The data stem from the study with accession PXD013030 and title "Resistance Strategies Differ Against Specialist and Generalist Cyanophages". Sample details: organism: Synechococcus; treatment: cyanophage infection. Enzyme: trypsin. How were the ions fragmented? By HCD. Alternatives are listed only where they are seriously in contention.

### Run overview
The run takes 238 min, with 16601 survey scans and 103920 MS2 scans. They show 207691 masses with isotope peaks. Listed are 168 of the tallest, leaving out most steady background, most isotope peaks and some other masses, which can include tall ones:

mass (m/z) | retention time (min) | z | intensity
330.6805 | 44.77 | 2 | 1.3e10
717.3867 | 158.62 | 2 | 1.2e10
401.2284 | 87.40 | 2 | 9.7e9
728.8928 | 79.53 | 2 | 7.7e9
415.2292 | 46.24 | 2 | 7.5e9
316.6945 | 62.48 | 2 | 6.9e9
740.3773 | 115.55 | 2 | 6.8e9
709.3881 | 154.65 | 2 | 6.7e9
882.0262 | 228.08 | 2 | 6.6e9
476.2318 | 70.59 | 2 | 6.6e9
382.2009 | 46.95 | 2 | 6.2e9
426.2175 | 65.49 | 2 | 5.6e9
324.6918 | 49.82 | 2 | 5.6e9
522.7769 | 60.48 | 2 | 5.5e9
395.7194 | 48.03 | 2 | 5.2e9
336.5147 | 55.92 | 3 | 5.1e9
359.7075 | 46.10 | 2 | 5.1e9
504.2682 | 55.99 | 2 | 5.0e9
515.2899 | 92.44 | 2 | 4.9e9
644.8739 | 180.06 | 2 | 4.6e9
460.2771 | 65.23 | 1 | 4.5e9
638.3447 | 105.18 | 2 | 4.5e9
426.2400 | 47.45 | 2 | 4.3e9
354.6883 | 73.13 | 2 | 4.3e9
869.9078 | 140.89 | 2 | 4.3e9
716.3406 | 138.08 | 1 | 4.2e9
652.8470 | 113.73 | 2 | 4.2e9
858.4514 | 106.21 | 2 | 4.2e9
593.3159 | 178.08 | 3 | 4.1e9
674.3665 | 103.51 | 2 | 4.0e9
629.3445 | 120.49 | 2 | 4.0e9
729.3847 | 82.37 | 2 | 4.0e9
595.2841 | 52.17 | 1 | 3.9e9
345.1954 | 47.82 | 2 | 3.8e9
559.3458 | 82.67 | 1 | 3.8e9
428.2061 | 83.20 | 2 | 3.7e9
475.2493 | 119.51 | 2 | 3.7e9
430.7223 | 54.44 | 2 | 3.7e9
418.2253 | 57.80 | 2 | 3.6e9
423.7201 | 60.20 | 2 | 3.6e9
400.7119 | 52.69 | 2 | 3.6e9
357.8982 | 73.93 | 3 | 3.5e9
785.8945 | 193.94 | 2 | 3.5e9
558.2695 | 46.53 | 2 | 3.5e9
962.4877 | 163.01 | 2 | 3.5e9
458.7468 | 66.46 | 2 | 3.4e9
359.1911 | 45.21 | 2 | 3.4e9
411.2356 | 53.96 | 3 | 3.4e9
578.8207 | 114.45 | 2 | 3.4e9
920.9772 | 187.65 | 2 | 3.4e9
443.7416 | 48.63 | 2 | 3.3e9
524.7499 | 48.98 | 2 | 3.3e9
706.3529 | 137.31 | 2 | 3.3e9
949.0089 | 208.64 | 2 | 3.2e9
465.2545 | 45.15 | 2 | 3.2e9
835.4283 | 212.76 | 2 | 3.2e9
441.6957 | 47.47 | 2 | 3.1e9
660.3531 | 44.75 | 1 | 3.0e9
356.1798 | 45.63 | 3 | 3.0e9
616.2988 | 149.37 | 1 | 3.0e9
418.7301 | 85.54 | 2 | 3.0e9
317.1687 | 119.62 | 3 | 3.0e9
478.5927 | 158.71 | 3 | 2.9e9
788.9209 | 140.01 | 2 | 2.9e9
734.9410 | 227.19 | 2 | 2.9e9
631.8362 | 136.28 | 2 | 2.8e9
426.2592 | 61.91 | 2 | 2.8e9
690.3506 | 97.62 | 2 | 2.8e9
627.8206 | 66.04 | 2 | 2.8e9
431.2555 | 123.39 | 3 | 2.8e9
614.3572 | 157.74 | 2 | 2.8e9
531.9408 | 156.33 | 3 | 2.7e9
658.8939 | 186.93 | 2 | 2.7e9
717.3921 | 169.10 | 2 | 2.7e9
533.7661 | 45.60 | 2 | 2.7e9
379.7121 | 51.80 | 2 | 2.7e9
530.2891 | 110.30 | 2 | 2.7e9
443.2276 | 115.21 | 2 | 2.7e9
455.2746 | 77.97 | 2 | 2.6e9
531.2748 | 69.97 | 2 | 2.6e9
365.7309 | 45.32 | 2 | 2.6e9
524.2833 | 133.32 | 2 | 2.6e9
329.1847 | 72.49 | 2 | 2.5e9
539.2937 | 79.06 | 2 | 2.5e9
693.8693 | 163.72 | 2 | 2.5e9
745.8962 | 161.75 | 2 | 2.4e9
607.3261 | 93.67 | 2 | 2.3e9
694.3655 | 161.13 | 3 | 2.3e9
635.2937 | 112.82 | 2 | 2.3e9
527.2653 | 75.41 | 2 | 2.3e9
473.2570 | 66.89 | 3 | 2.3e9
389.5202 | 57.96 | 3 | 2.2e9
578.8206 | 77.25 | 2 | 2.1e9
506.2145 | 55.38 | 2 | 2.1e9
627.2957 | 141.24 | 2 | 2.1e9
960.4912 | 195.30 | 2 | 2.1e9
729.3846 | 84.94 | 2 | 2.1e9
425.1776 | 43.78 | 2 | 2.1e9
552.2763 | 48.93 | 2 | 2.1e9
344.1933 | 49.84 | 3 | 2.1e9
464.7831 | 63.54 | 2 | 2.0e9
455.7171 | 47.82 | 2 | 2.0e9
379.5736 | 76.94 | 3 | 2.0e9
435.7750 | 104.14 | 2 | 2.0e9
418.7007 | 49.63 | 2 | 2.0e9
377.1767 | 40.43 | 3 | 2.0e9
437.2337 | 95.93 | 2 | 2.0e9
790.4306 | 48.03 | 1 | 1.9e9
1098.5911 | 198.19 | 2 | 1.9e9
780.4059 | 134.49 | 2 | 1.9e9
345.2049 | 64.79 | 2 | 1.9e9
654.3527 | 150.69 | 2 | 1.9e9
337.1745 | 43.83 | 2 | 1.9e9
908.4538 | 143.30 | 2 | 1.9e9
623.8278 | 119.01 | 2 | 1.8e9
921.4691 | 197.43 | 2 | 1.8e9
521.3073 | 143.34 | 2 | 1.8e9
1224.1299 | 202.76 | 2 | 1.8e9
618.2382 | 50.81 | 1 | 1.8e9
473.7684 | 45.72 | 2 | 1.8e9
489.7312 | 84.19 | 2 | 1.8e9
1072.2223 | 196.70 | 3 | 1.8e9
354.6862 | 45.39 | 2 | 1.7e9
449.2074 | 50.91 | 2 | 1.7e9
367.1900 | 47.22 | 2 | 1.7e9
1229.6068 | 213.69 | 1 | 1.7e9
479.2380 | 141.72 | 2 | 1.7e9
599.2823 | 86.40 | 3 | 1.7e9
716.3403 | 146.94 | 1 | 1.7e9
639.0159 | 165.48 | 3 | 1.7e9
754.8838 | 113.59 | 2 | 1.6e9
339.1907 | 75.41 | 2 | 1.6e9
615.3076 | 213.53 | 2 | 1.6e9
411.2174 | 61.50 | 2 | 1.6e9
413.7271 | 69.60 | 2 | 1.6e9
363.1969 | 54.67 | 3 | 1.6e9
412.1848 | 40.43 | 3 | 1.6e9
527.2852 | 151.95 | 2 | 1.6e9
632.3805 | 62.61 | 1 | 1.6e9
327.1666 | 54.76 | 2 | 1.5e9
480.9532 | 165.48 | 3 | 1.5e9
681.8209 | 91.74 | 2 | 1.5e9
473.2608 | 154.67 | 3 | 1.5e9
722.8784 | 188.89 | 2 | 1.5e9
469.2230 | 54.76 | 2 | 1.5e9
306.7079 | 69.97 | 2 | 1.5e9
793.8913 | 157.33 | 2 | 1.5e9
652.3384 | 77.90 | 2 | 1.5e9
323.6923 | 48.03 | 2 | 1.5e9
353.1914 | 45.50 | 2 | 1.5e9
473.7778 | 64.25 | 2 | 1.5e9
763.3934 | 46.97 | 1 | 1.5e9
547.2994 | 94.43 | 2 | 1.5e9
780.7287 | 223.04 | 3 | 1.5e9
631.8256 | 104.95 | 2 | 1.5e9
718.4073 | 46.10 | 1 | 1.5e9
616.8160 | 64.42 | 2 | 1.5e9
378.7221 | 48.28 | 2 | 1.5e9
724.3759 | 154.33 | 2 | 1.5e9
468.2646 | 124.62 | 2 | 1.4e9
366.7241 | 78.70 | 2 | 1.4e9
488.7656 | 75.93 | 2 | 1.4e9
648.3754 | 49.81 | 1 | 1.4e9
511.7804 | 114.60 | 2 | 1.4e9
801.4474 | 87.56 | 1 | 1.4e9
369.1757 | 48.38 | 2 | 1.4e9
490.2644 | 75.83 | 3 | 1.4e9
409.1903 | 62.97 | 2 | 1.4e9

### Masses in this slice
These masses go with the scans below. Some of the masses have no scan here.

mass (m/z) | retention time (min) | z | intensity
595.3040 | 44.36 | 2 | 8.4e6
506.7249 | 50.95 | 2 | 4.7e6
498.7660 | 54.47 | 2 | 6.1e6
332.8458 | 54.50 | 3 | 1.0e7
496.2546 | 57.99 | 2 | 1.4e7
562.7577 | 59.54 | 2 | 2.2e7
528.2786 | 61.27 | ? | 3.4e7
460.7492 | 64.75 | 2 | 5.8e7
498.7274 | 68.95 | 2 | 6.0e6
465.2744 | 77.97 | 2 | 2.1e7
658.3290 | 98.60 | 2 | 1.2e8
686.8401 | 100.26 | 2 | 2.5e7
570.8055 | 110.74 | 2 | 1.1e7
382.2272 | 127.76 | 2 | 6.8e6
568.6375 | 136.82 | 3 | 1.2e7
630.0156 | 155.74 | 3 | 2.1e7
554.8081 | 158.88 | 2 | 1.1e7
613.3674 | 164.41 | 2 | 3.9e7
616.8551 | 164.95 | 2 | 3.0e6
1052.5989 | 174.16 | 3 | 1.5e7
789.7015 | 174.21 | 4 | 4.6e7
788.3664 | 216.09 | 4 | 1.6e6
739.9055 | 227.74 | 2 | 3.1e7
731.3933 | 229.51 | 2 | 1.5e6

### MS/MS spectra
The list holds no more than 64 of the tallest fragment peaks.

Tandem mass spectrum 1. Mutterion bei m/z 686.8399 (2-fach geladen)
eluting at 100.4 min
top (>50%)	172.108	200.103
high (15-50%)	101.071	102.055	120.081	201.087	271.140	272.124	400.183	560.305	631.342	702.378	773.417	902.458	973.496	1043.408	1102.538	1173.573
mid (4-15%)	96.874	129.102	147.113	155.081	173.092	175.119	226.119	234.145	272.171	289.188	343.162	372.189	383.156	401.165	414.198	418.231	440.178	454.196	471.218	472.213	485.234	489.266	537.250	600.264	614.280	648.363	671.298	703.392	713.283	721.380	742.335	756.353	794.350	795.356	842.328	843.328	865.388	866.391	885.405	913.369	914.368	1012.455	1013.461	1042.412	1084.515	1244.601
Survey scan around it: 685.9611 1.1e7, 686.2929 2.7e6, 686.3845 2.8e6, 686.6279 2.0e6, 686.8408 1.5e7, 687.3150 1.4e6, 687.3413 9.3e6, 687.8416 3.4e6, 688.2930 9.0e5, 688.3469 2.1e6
Interpreted peaks:
  101.07 a1
  102.06 immonium E
  129.10 y1-H2O
  147.11 y1
  172.11 a2
  173.09 int(AE-CO)
  200.10 b2
  201.09 int(AE)
  271.14 b3
  272.12 int(AAE)
  289.19 y3
  343.16 int(AAEA)
  372.19 a4
  400.18 b4
  401.17 int(AEAE)
  418.23 y4
  471.22 b5
  489.27 y5
  560.31 y6
  600.26 b6
  631.34 y7
  671.30 b7
  702.38 y8
  742.34 b8
  773.42 y9
  902.46 y10
  973.50 y11
  1102.54 y12
  1173.57 y13
  1244.60 y14
First choice: [+57.0215]-AAAEAEAAAAAEAAK - leaning, 70%

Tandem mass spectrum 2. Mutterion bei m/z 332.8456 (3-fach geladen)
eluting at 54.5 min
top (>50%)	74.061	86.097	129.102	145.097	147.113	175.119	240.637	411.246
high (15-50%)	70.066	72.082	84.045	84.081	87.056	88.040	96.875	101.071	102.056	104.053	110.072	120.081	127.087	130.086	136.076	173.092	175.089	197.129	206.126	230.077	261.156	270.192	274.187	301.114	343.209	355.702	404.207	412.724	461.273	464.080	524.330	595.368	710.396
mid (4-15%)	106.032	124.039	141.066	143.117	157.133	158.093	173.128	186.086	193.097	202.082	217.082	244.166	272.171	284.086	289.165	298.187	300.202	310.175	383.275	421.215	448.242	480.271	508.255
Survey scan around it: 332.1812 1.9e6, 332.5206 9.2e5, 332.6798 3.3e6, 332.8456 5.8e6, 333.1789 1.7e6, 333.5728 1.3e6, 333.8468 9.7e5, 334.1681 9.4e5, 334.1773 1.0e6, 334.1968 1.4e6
Interpreted peaks:
  72.08 immonium V
  74.06 a1
  86.10 immonium L/I
  87.06 immonium N
  88.04 immonium D
  110.07 immonium H
  145.10 a2
  158.09 y1-NH3
  173.09 b2
  175.12 y1
  186.09 int(AN)
  202.08 int(ND-CO)
  206.13 y3++
  230.08 int(ND)
  274.19 y2
  298.19 y5++
  301.11 int(AND)
  355.70 y6++
  404.21 y7-NH3++
  411.25 y3
  412.72 y7++
  448.24 y8++
  524.33 y4
  595.37 y5
  710.40 y6
First choice: TANDAIHVR - confident, 99%

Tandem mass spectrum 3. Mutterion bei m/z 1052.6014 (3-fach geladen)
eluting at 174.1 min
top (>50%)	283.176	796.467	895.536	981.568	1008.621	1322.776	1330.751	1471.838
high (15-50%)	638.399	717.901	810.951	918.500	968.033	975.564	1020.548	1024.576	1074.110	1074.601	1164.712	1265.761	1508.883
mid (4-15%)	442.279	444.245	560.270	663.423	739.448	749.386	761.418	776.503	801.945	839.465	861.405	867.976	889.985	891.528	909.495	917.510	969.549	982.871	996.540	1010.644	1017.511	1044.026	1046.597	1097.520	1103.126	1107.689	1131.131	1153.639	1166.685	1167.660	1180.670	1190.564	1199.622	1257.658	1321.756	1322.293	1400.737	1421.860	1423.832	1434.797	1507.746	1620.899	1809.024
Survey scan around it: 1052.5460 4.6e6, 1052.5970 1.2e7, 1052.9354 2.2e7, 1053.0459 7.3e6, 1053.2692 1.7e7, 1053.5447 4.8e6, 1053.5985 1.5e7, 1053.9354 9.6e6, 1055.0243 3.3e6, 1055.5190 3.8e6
Interpreted peaks:
  283.18 a3
  442.28 y4
  638.40 y6
  739.45 y7
  796.47 y8
  867.98 b18++
  895.54 y9
  917.51 b19++
  981.57 y31+++
  996.54 b21++
  1008.62 y10
  1046.60 prec-H2O+++
  1107.69 y11
  1131.13 b24++
  1164.71 y12
  1180.67 b25++
  1265.76 y13
  1321.76 y28-H2O++
  1322.78 y14
  1330.75 y28++
  1421.86 y15
  1434.80 b31++
  1471.84 y31++
  1508.88 y16
  1809.02 y20
First choice: NVPGKPGLLLDKDGSGVSVGTGVIVGTPVGPLR - confident, 98%

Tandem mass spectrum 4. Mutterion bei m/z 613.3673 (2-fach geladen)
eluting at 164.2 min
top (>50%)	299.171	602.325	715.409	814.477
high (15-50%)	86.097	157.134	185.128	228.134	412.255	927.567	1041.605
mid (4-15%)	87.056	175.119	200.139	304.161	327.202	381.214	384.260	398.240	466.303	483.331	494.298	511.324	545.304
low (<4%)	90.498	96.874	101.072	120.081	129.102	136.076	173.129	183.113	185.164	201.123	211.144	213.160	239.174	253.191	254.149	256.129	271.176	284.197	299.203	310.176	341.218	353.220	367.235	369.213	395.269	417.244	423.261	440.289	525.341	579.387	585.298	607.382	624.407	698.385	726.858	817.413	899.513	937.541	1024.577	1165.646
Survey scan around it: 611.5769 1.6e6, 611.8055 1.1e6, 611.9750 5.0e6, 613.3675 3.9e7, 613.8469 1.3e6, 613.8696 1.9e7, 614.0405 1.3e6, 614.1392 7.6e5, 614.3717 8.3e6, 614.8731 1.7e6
Interpreted peaks:
  86.10 immonium L/I
  87.06 immonium N
  101.07 immonium Q
  157.13 a2
  175.12 y1
  185.13 b2
  185.16 int(LV-CO)
  200.14 int(LN-CO)
  213.16 int(LV)
  228.13 int(LN)
  271.18 a3
  299.17 b3
  304.16 y2
  327.20 int(NLV)
  341.22 int(LNL)
  384.26 a4
  398.24 int(VLGQ)
  412.26 b4
  417.24 y3
  440.29 int(LNLV)
  483.33 a5
  494.30 b5-NH3
  511.32 b5
  545.30 y4
  585.30 y5-NH3
  602.33 y5
  607.38 b6-NH3
  624.41 b6
  698.39 y6-NH3
  715.41 y6
  814.48 y7
  927.57 y8
  1024.58 y9-NH3
  1041.61 y9
First choice: ALNLVLGQIER - confident, 99%

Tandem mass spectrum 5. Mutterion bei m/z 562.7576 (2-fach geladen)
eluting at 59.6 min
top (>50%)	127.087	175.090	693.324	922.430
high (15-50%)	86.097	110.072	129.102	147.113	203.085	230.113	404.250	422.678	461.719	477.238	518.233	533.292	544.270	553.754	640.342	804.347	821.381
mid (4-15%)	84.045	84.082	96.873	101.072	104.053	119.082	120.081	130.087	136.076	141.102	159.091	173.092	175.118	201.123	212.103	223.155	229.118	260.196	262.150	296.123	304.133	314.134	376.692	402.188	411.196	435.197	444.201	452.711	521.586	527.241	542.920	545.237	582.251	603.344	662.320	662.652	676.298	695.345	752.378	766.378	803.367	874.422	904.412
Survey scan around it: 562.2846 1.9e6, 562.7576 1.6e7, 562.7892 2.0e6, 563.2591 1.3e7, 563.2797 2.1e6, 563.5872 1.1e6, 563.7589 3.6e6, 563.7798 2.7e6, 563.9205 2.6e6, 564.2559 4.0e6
Interpreted peaks:
  84.05 immonium E-H2O
  84.08 immonium K-NH3
  86.10 immonium L/I
  101.07 immonium Q
  104.05 immonium M
  129.10 y1-H2O
  130.09 y1-NH3
  147.11 y1
  175.09 a2
  201.12 int(SL)
  203.09 b2
  212.10 int(TQ-H2O)
  230.11 int(TQ)
  260.20 y2
  304.13 b3
  402.19 y7-H2O++
  404.25 y4
  411.20 y7++
  452.71 y8-H2O++
  461.72 y8++
  518.23 y9-H2O++
  527.24 y9++
  533.29 y5
  553.75 prec-H2O++
  676.30 y6-NH3
  693.32 y6
  803.37 y7-H2O
  821.38 y7
  904.41 y8-H2O
  922.43 y8
First choice: AMTQC[+57.0215]EGSLK - confident, 99%

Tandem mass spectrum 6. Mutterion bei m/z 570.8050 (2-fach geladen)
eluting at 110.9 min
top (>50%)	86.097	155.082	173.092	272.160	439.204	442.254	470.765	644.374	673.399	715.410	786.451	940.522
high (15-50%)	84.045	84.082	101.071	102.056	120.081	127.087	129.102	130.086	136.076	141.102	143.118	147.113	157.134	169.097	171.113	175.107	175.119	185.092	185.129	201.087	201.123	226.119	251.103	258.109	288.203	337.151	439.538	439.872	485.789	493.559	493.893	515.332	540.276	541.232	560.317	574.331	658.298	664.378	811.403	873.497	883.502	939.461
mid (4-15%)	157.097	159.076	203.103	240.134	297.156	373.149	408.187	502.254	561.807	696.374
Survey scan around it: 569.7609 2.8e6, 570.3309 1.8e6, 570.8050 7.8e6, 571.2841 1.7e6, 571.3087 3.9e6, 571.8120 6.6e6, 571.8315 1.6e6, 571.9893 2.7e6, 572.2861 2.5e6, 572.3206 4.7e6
Interpreted peaks:
  84.05 immonium E-H2O
  86.10 immonium L/I
  102.06 immonium E
  127.09 int(GP-CO)
  141.10 int(PA-CO)
  155.08 int(GP)
  169.10 int(PA)
  173.09 a2
  175.12 y1
  201.09 b2
  226.12 int(GPA)
  240.13 int(PAA)
  258.11 b3
  288.20 y2
  297.16 int(GPAA)
  337.15 b4-H2O
  408.19 b5-H2O
  442.25 y8++
  470.77 y9++
  515.33 y4
  644.37 y5
  715.41 y6
  786.45 y7
  883.50 y8
  940.52 y9
First choice: AEGPAAENLLR - confident, 99%

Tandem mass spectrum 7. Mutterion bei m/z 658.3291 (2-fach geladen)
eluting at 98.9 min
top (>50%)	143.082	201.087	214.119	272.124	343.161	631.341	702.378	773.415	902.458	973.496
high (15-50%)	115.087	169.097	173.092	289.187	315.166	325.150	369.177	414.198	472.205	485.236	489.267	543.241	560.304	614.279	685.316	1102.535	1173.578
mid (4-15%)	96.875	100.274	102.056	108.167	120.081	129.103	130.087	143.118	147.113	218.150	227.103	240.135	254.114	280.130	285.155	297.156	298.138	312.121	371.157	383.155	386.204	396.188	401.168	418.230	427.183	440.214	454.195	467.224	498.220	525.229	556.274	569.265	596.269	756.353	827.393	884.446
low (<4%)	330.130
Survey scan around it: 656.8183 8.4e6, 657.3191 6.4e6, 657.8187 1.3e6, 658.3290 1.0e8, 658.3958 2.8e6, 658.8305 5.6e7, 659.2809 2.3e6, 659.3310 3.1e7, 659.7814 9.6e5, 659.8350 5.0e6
Interpreted peaks:
  102.06 immonium E
  115.09 a2
  129.10 y1-H2O
  130.09 y1-NH3
  143.08 b2
  147.11 y1
  173.09 int(AE-CO)
  201.09 int(AE)
  214.12 b3
  218.15 y2
  254.11 int(AAE-H2O)
  272.12 int(AAE)
  285.16 int(AAAA)
  289.19 y3
  312.12 int(EAE-H2O)
  315.17 a4
  325.15 b4-H2O
  330.13 int(EAE)
  343.16 b4
  386.20 a5
  396.19 b5-H2O
  401.17 int(AEAE)
  414.20 b5
  418.23 y4
  489.27 y5
  525.23 b6-H2O
  543.24 b6
  560.30 y6
  596.27 b7-H2O
  614.28 b7
  631.34 y7
  685.32 b8
  702.38 y8
  756.35 b9
  773.42 y9
  827.39 b10
  884.45 y10-H2O
  902.46 y10
  973.50 y11
  1102.54 y12
  1173.58 y13
First choice: AAAEAEAAAAAEAAK - confident, 99%

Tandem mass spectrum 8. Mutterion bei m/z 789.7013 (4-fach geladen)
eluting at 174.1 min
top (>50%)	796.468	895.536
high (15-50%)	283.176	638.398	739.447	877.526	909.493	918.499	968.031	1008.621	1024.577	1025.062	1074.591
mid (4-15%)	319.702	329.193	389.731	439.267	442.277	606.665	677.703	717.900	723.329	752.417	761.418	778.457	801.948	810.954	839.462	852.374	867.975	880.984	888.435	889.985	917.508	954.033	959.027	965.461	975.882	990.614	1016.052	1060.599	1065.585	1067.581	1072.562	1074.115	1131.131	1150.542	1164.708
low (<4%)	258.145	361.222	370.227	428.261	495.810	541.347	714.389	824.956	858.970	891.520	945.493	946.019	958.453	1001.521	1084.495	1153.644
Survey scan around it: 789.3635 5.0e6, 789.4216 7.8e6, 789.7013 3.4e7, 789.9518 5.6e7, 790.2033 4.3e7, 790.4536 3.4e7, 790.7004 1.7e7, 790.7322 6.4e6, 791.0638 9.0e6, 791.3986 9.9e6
The same neutral mass as scan 3, in a different charge state and at about the same time. The peaks in common include scan 3's b24++, y4, y6, y7, y8, y9, y10 and y12.
Interpreted peaks:
  258.15 int(VGT)
  283.18 a3
  319.70 y6++
  361.22 y7-H2O++
  370.23 y7++
  389.73 y8-H2O++
  439.27 y9-H2O++
  442.28 y4
  495.81 y10-H2O++
  541.35 y5
  638.40 y6
  739.45 y7
  778.46 y8-H2O
  796.47 y8
  858.97 b18-H2O++
  867.98 b18++
  877.53 y9-H2O
  895.54 y9
  917.51 b19++
  946.02 b20++
  990.61 y10-H2O
  1008.62 y10
  1016.05 b22-H2O++
  1025.06 b22++
  1065.59 b23-H2O++
  1074.59 b23++
  1131.13 b24++
  1164.71 y12
First choice: NVPGKPGLLLDKDGSGVSVGTGVIVGTPVGPLR - fairly confident, 90%

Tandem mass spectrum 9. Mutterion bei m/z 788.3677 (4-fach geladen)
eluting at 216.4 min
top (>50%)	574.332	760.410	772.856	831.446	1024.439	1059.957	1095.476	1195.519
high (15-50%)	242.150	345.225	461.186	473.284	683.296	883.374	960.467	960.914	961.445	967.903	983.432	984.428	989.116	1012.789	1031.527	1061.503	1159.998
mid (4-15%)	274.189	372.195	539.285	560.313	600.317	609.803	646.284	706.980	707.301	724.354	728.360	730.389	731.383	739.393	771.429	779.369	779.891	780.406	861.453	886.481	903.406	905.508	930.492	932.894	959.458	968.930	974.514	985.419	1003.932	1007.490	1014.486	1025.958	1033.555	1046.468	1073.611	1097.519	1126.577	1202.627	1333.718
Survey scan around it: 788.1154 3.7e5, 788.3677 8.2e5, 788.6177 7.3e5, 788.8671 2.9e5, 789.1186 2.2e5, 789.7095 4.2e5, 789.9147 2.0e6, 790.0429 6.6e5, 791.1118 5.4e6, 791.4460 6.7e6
Interpreted peaks:
  274.19 y2
  345.23 y3
  372.20 y6-NH3++
  473.28 y4
  574.33 y5
  683.30 b17+++
  706.98 b18+++
  760.41 y6
  831.45 y7
  989.12 y25+++
  1012.79 y26+++
  1024.44 b17++
  1031.53 y9
  1059.96 b18++
  1095.48 b19++
  1160.00 b20++
  1195.52 b21++
First choice: IAEEDGRQDDADRWFDQAAEAWTQAVR as its M+1 isotope - fairly confident, 90%

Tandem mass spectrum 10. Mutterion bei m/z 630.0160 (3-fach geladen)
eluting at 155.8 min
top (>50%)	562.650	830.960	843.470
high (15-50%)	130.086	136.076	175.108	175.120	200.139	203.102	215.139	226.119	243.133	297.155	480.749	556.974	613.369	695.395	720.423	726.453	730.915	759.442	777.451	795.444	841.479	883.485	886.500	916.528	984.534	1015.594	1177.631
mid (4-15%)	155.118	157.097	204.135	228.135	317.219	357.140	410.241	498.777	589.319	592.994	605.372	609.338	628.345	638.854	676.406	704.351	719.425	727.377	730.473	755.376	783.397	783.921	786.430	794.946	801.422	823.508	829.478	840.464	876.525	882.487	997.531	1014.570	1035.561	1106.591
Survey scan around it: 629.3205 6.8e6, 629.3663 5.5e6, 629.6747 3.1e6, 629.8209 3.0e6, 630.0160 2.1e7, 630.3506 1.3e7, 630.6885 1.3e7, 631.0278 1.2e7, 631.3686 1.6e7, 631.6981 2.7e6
Interpreted peaks:
  175.11 a2
  175.12 y1
  203.10 b2
  297.16 int(PQA)
  410.24 int(PQAL)
  562.65 y16+++
  589.32 y11++
  613.37 y5
  638.85 y12++
  695.40 y13++
  726.45 y6
  730.92 y14++
  786.43 y15-NH3++
  794.95 y15++
  841.48 y7
  843.47 y16++
  1035.56 y9
  1106.59 y10
  1177.63 y11
First choice: TTPQALVAAGHDIPLVER - confident, 99%

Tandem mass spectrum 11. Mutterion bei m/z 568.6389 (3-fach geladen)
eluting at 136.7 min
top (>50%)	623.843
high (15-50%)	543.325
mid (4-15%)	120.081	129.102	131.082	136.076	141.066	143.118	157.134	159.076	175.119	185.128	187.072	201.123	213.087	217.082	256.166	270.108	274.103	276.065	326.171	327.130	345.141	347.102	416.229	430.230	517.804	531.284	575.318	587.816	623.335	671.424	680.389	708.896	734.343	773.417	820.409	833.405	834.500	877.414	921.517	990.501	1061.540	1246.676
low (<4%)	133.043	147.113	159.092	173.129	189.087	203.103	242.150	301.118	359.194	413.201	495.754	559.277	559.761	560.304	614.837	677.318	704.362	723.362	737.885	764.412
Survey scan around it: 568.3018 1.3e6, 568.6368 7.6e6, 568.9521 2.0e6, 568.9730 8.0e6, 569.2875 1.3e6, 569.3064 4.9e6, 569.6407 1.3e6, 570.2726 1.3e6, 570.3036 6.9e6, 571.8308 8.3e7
Interpreted peaks:
  131.08 a2
  136.08 immonium Y
  141.07 b2-H2O
  157.13 int(LA-CO)
  159.08 b2
  173.13 int(LS-CO)
  175.12 y1
  185.13 int(LA)
  187.07 int(EG)
  189.09 int(SE-CO)
  201.12 int(LS)
  213.09 int(PD)
  217.08 int(SE)
  270.11 b3-H2O
  274.10 int(SEG)
  326.17 int(IPD)
  327.13 b4-H2O
  345.14 b4
  413.20 int(PDLS)
  517.80 y9++
  543.33 y5
  575.32 y10++
  614.84 y11-H2O++
  623.84 y11++
  671.42 y6
  680.39 y12++
  704.36 int(PDLSYK)
  708.90 y13++
  764.41 y14-H2O++
  773.42 y14++
  921.52 y8
  1246.68 y11
First choice: ASEGIPDLSYKPSLAR - confident, 99%

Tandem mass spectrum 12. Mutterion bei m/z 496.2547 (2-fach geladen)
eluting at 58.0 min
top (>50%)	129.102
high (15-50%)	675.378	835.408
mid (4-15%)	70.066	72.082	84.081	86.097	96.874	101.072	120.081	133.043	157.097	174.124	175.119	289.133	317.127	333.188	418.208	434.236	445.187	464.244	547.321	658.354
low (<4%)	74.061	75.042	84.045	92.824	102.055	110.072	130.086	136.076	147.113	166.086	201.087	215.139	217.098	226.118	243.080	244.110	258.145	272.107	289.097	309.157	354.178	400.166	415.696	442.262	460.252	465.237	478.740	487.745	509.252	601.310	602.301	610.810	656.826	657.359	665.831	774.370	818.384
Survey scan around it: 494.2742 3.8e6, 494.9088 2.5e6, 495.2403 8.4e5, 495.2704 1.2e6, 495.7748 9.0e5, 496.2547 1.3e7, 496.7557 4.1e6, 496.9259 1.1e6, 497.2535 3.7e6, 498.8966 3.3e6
Interpreted peaks:
  72.08 immonium V
  74.06 immonium T
  84.05 immonium Q-NH3
  86.10 immonium L/I
  101.07 immonium Q
  129.10 a1
  133.04 immonium C(cam)
  157.10 b1
  175.12 y1
  215.14 int(LT)
  289.10 int(C[+57.0215]Q)
  289.13 a2
  317.13 b2
  333.19 y3
  418.21 y7++
  434.24 y4
  445.19 b3
  487.75 prec-NH3++
  547.32 y5
  658.35 y6-NH3
  675.38 y6
  818.38 y7-NH3
  835.41 y7
First choice: [+57.0215]-VC[+57.0215]QLTGTR - fairly confident, 85%

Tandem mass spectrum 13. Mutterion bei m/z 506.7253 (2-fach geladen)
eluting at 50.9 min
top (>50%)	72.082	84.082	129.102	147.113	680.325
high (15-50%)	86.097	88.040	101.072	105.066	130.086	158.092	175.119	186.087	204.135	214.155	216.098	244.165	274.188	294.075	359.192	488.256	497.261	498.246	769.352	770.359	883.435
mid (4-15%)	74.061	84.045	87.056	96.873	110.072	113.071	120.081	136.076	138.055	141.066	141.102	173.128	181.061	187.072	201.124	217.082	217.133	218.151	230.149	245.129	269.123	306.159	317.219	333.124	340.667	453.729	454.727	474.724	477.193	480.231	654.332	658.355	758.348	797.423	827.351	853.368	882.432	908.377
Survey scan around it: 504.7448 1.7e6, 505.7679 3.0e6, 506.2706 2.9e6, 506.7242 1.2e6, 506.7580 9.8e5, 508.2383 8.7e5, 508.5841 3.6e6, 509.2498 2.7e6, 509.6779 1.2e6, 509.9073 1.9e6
Interpreted peaks:
  84.05 immonium E-H2O
  84.08 immonium K-NH3
  87.06 a1
  129.10 y1-H2O
  130.09 y1-NH3
  136.08 immonium Y
  147.11 y1
  158.09 a2
  186.09 b2
  204.14 y2
  269.12 b3-CH4SO
  333.12 b3
  340.67 y6++
  474.72 prec-CH4SO++
  680.33 y6
First choice: NAM[+15.9949]PSYEGK - confident, 98%

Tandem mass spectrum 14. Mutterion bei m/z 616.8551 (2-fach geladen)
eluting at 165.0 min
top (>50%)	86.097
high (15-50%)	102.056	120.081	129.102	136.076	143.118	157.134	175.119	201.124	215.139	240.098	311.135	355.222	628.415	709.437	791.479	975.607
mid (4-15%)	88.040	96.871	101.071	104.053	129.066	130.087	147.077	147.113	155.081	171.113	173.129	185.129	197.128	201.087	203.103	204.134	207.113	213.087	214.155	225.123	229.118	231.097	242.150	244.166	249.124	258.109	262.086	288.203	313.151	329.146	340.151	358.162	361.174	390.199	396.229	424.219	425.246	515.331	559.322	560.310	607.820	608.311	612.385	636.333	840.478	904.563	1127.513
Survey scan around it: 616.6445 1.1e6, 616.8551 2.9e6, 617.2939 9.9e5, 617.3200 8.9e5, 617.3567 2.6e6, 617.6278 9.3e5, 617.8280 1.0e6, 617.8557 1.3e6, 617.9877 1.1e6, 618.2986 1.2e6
Interpreted peaks:
  86.10 immonium L/I
  101.07 immonium Q
  102.06 a1
  136.08 immonium Y
  157.13 int(AL-CO)
  175.12 y1
  185.13 int(AL)
  214.16 int(LQ-CO)
  240.10 b2-H2O
  242.15 int(LQ)
  258.11 b2
  288.20 y2
  311.14 b3-H2O
  329.15 b3
  424.22 b4-H2O
  515.33 y4
  628.42 y5
  791.48 y6
  904.56 y7
  975.61 y8
First choice: EQALYLQVLR - confident, 99%

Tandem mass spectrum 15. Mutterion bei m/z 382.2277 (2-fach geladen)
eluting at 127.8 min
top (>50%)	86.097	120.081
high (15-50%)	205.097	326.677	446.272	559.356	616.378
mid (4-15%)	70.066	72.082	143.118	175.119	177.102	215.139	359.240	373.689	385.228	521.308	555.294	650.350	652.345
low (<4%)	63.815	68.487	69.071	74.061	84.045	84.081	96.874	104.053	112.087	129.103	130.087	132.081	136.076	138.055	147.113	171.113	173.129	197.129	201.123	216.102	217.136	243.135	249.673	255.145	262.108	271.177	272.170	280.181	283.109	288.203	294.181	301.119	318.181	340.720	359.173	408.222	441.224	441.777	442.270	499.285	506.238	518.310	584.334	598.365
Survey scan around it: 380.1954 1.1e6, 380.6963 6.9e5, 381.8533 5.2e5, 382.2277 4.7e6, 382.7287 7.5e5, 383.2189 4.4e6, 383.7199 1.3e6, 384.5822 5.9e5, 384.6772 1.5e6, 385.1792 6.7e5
Interpreted peaks:
  86.10 immonium L/I
  112.09 immonium R-NH3
  120.08 immonium F
  143.12 int(GL-CO)
  171.11 int(GL)
  173.13 int(LS-CO)
  175.12 y1
  177.10 a2
  201.12 int(LS)
  205.10 b2
  271.18 y2-NH3
  280.18 y5++
  288.20 y2
  318.18 b3
  359.24 y3
  446.27 y4
  559.36 y5
  598.37 y6-H2O
  616.38 y6
First choice: FGLSALR - confident, 99%

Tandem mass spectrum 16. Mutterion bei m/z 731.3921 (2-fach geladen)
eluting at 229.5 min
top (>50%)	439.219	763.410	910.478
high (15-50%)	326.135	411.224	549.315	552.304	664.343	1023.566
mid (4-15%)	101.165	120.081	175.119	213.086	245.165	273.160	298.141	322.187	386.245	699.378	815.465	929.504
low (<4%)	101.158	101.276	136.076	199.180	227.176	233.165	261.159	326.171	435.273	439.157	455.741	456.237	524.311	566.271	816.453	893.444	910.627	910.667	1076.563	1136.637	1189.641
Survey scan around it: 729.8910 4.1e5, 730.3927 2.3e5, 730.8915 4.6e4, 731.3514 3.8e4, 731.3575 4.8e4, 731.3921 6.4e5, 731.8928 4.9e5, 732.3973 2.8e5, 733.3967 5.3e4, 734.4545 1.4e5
Interpreted peaks:
  120.08 immonium F
  175.12 y1
  199.18 int(LL-CO)
  227.18 int(LL)
  233.17 int(LF-CO)
  261.16 int(LF)
  298.14 a3
  322.19 y2
  326.14 b3
  411.22 a4
  435.27 y3
  439.22 b4
  455.74 y7++
  524.31 a5
  549.32 y4
  552.30 b5
  664.34 y5
  699.38 b6
  763.41 y6
  893.44 y7-NH3
  910.48 y7
  1023.57 y8
  1136.64 y9
First choice: [-17.0265]-QDVLLFVDNIFR - confident, 99%

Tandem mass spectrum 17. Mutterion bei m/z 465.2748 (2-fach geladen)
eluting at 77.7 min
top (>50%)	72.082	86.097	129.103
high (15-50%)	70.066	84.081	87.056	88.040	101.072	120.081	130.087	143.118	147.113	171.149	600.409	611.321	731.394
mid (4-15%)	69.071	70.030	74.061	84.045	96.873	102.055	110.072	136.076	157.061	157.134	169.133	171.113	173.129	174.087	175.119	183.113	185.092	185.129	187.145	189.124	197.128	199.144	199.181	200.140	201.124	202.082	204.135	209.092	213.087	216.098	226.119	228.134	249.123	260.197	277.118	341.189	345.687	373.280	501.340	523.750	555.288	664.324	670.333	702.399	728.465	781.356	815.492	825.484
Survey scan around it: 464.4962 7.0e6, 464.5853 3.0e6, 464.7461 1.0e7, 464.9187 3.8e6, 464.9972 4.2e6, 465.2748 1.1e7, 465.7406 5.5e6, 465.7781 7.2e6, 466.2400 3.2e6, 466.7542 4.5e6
Interpreted peaks:
  72.08 immonium V
  84.05 immonium Q-NH3
  84.08 immonium K-NH3
  86.10 immonium L/I
  87.06 a1
  101.07 immonium Q
  129.10 y1-H2O
  130.09 y1-NH3
  147.11 y1
  174.09 a2
  202.08 b2
  260.20 y2
  373.28 y3
  501.34 y4
  600.41 y5
  728.47 y6
  815.49 y7
First choice: NSQVQLIK - confident, 99%

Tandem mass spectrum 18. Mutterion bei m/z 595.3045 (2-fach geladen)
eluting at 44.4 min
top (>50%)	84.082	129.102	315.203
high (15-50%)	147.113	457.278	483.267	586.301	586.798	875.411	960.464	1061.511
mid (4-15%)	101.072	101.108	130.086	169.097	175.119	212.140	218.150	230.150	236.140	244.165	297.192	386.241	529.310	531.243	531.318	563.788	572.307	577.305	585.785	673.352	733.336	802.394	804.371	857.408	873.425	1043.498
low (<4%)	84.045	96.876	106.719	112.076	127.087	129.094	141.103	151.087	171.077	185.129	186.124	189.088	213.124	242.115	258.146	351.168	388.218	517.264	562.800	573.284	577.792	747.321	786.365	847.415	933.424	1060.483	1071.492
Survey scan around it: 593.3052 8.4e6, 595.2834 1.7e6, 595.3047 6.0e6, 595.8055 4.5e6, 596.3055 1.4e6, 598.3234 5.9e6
Interpreted peaks:
  84.05 immonium E-H2O
  84.08 immonium K-NH3
  101.11 a1
  129.10 y1-H2O
  130.09 y1-NH3
  141.10 int(AP-CO)
  147.11 y1
  169.10 int(AP)
  171.08 int(TS-H2O)
  189.09 int(TS)
  212.14 b2-H2O
  213.12 b2-NH3
  218.15 y2
  230.15 b2
  297.19 y3-H2O
  315.20 y3
  386.24 y4
  388.22 b4
  457.28 y5
  517.26 b5
  572.31 y6
  586.30 prec-H2O++
  586.80 prec-NH3++
  673.35 y7
  733.34 b7
  786.37 b8-H2O
  802.39 y8
  804.37 b8
  847.42 a9
  857.41 b9-H2O
  873.43 y9
  875.41 b9
  960.46 y10
  1043.50 b11
  1061.51 y11
First choice: KTSAETDAAPAK - confident, 99%

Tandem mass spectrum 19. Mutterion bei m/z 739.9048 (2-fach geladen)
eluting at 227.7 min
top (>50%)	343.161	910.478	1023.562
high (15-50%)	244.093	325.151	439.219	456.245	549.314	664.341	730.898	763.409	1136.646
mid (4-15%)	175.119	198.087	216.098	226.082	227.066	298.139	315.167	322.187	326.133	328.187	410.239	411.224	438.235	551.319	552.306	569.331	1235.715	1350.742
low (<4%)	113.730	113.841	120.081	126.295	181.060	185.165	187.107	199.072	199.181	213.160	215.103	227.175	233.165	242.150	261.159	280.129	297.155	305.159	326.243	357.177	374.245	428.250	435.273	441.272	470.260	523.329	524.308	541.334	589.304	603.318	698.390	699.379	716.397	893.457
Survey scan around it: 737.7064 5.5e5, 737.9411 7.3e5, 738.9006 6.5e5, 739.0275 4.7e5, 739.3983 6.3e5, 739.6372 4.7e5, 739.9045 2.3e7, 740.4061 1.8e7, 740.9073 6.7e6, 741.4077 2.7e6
Relative to scan 16, this peptide measures about 17.03 Da heavier. Shared peaks include that scan's y2, y3, y4, y5, y6, y7, y8 and y9. Shifted by that mass: that scan's b3 to 343.16, b4 to 456.25, b5 to 569.33, b6 to 716.40.
Interpreted peaks:
  120.08 immonium F
  175.12 y1
  185.17 int(VL-CO)
  187.11 int(DV-CO)
  199.18 int(LL-CO)
  213.16 int(VL)
  215.10 int(DV)
  216.10 a2
  226.08 b2-H2O
  227.07 b2-NH3
  227.18 int(LL)
  233.17 int(LF-CO)
  244.09 b2
  261.16 int(LF)
  305.16 y2-NH3
  315.17 a3
  322.19 y2
  325.15 b3-H2O
  326.13 b3-NH3
  326.24 int(VLL)
  328.19 int(DVL)
  343.16 b3
  374.25 int(LLF)
  428.25 a4
  435.27 y3
  438.24 b4-H2O
  439.22 b4-NH3
  441.27 int(DVLL)
  456.25 b4
  541.33 a5
  549.31 y4
  551.32 b5-H2O
  552.31 b5-NH3
  569.33 b5
  664.34 y5
  698.39 b6-H2O
  716.40 b6
  730.90 prec-H2O++
  763.41 y6
  893.46 y7-NH3
  910.48 y7
  1023.56 y8
  1136.65 y9
  1235.72 y10
  1350.74 y11
First choice: QDVLLFVDNIFR - confident, 99%

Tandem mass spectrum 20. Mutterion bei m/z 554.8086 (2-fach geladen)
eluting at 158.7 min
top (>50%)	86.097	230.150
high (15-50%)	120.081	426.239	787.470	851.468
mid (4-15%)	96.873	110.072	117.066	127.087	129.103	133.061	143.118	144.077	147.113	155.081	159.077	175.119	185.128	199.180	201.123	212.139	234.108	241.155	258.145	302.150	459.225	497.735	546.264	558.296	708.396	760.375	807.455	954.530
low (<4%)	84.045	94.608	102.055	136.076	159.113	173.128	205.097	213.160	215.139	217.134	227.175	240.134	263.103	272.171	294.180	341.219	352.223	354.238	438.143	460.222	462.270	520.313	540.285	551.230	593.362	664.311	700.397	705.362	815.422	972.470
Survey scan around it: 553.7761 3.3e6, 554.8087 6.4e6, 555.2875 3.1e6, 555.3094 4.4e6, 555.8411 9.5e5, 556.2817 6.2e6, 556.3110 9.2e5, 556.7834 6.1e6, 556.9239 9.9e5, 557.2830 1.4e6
Interpreted peaks:
  86.10 immonium L/I
  117.07 a1
  120.08 immonium F
  129.10 y1-H2O
  147.11 y1
  215.14 int(TL)
  230.15 a2
  240.13 b2-H2O
  258.15 b2
  294.18 y2
  426.24 y7++
  459.23 int(PTLM[+15.9949])
  540.29 y4
  558.30 int(PTLM[+15.9949]V)
  705.36 int(PTLM[+15.9949]VF)
  787.47 y7-CH4SO
  851.47 y7
First choice: [+57.0215]-SIPTLM[+15.9949]VFK - doubtful, 30%

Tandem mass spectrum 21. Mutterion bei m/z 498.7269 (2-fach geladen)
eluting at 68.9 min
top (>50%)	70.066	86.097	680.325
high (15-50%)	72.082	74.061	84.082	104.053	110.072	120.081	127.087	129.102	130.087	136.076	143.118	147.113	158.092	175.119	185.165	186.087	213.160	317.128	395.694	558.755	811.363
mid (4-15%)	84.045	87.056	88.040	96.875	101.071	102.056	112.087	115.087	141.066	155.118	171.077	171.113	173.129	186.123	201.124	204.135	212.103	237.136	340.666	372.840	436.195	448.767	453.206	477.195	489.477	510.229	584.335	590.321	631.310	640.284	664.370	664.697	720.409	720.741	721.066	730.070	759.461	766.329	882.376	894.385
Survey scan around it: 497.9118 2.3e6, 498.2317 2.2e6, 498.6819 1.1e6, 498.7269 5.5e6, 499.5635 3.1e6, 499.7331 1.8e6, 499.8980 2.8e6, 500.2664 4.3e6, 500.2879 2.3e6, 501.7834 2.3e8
Relative to scan 13, this peptide measures about 16.00 Da lighter. Shared peaks include scan 13's b2, y1, y2, y6 and y6++. Shifted by that mass: scan 13's b3 to 317.13.
Interpreted peaks:
  70.07 immonium P
  84.05 immonium E-H2O
  84.08 immonium K-NH3
  87.06 a1
  102.06 immonium E
  104.05 immonium M
  129.10 y1-H2O
  130.09 y1-NH3
  136.08 immonium Y
  147.11 y1
  158.09 a2
  186.09 b2
  186.12 y2-H2O
  204.14 y2
  317.13 b3
  340.67 y6++
  477.20 int(PSYE)
  680.33 y6
  811.36 y7
First choice: NAMPSYEGK - fairly confident, 95%

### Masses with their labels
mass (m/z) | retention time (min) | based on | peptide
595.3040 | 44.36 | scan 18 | KTSAETDAAPAK
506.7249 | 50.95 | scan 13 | NAM[+15.9949]PSYEGK
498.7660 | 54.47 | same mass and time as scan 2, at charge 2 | TANDAIHVR
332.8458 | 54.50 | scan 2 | TANDAIHVR
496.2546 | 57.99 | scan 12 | [+57.0215]-VC[+57.0215]QLTGTR
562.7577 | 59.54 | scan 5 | AMTQC[+57.0215]EGSLK
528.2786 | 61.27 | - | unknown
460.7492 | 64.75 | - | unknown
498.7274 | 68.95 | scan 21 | NAMPSYEGK
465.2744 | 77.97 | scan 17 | NSQVQLIK
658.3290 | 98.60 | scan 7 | AAAEAEAAAAAEAAK
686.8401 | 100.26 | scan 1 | [+57.0215]-AAAEAEAAAAAEAAK (uncertain)
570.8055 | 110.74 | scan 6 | AEGPAAENLLR
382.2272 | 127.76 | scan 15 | FGLSALR
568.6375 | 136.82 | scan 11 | ASEGIPDLSYKPSLAR
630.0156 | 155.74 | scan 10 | TTPQALVAAGHDIPLVER
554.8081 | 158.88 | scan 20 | [+57.0215]-SIPTLM[+15.9949]VFK (only a guess)
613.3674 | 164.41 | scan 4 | ALNLVLGQIER
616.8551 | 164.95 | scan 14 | EQALYLQVLR
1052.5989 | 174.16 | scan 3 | NVPGKPGLLLDKDGSGVSVGTGVIVGTPVGPLR
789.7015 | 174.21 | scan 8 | NVPGKPGLLLDKDGSGVSVGTGVIVGTPVGPLR
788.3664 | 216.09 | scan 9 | IAEEDGRQDDADRWFDQAAEAWTQAVR as its M+1 isotope
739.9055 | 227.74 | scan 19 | QDVLLFVDNIFR
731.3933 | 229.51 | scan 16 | [-17.0265]-QDVLLFVDNIFR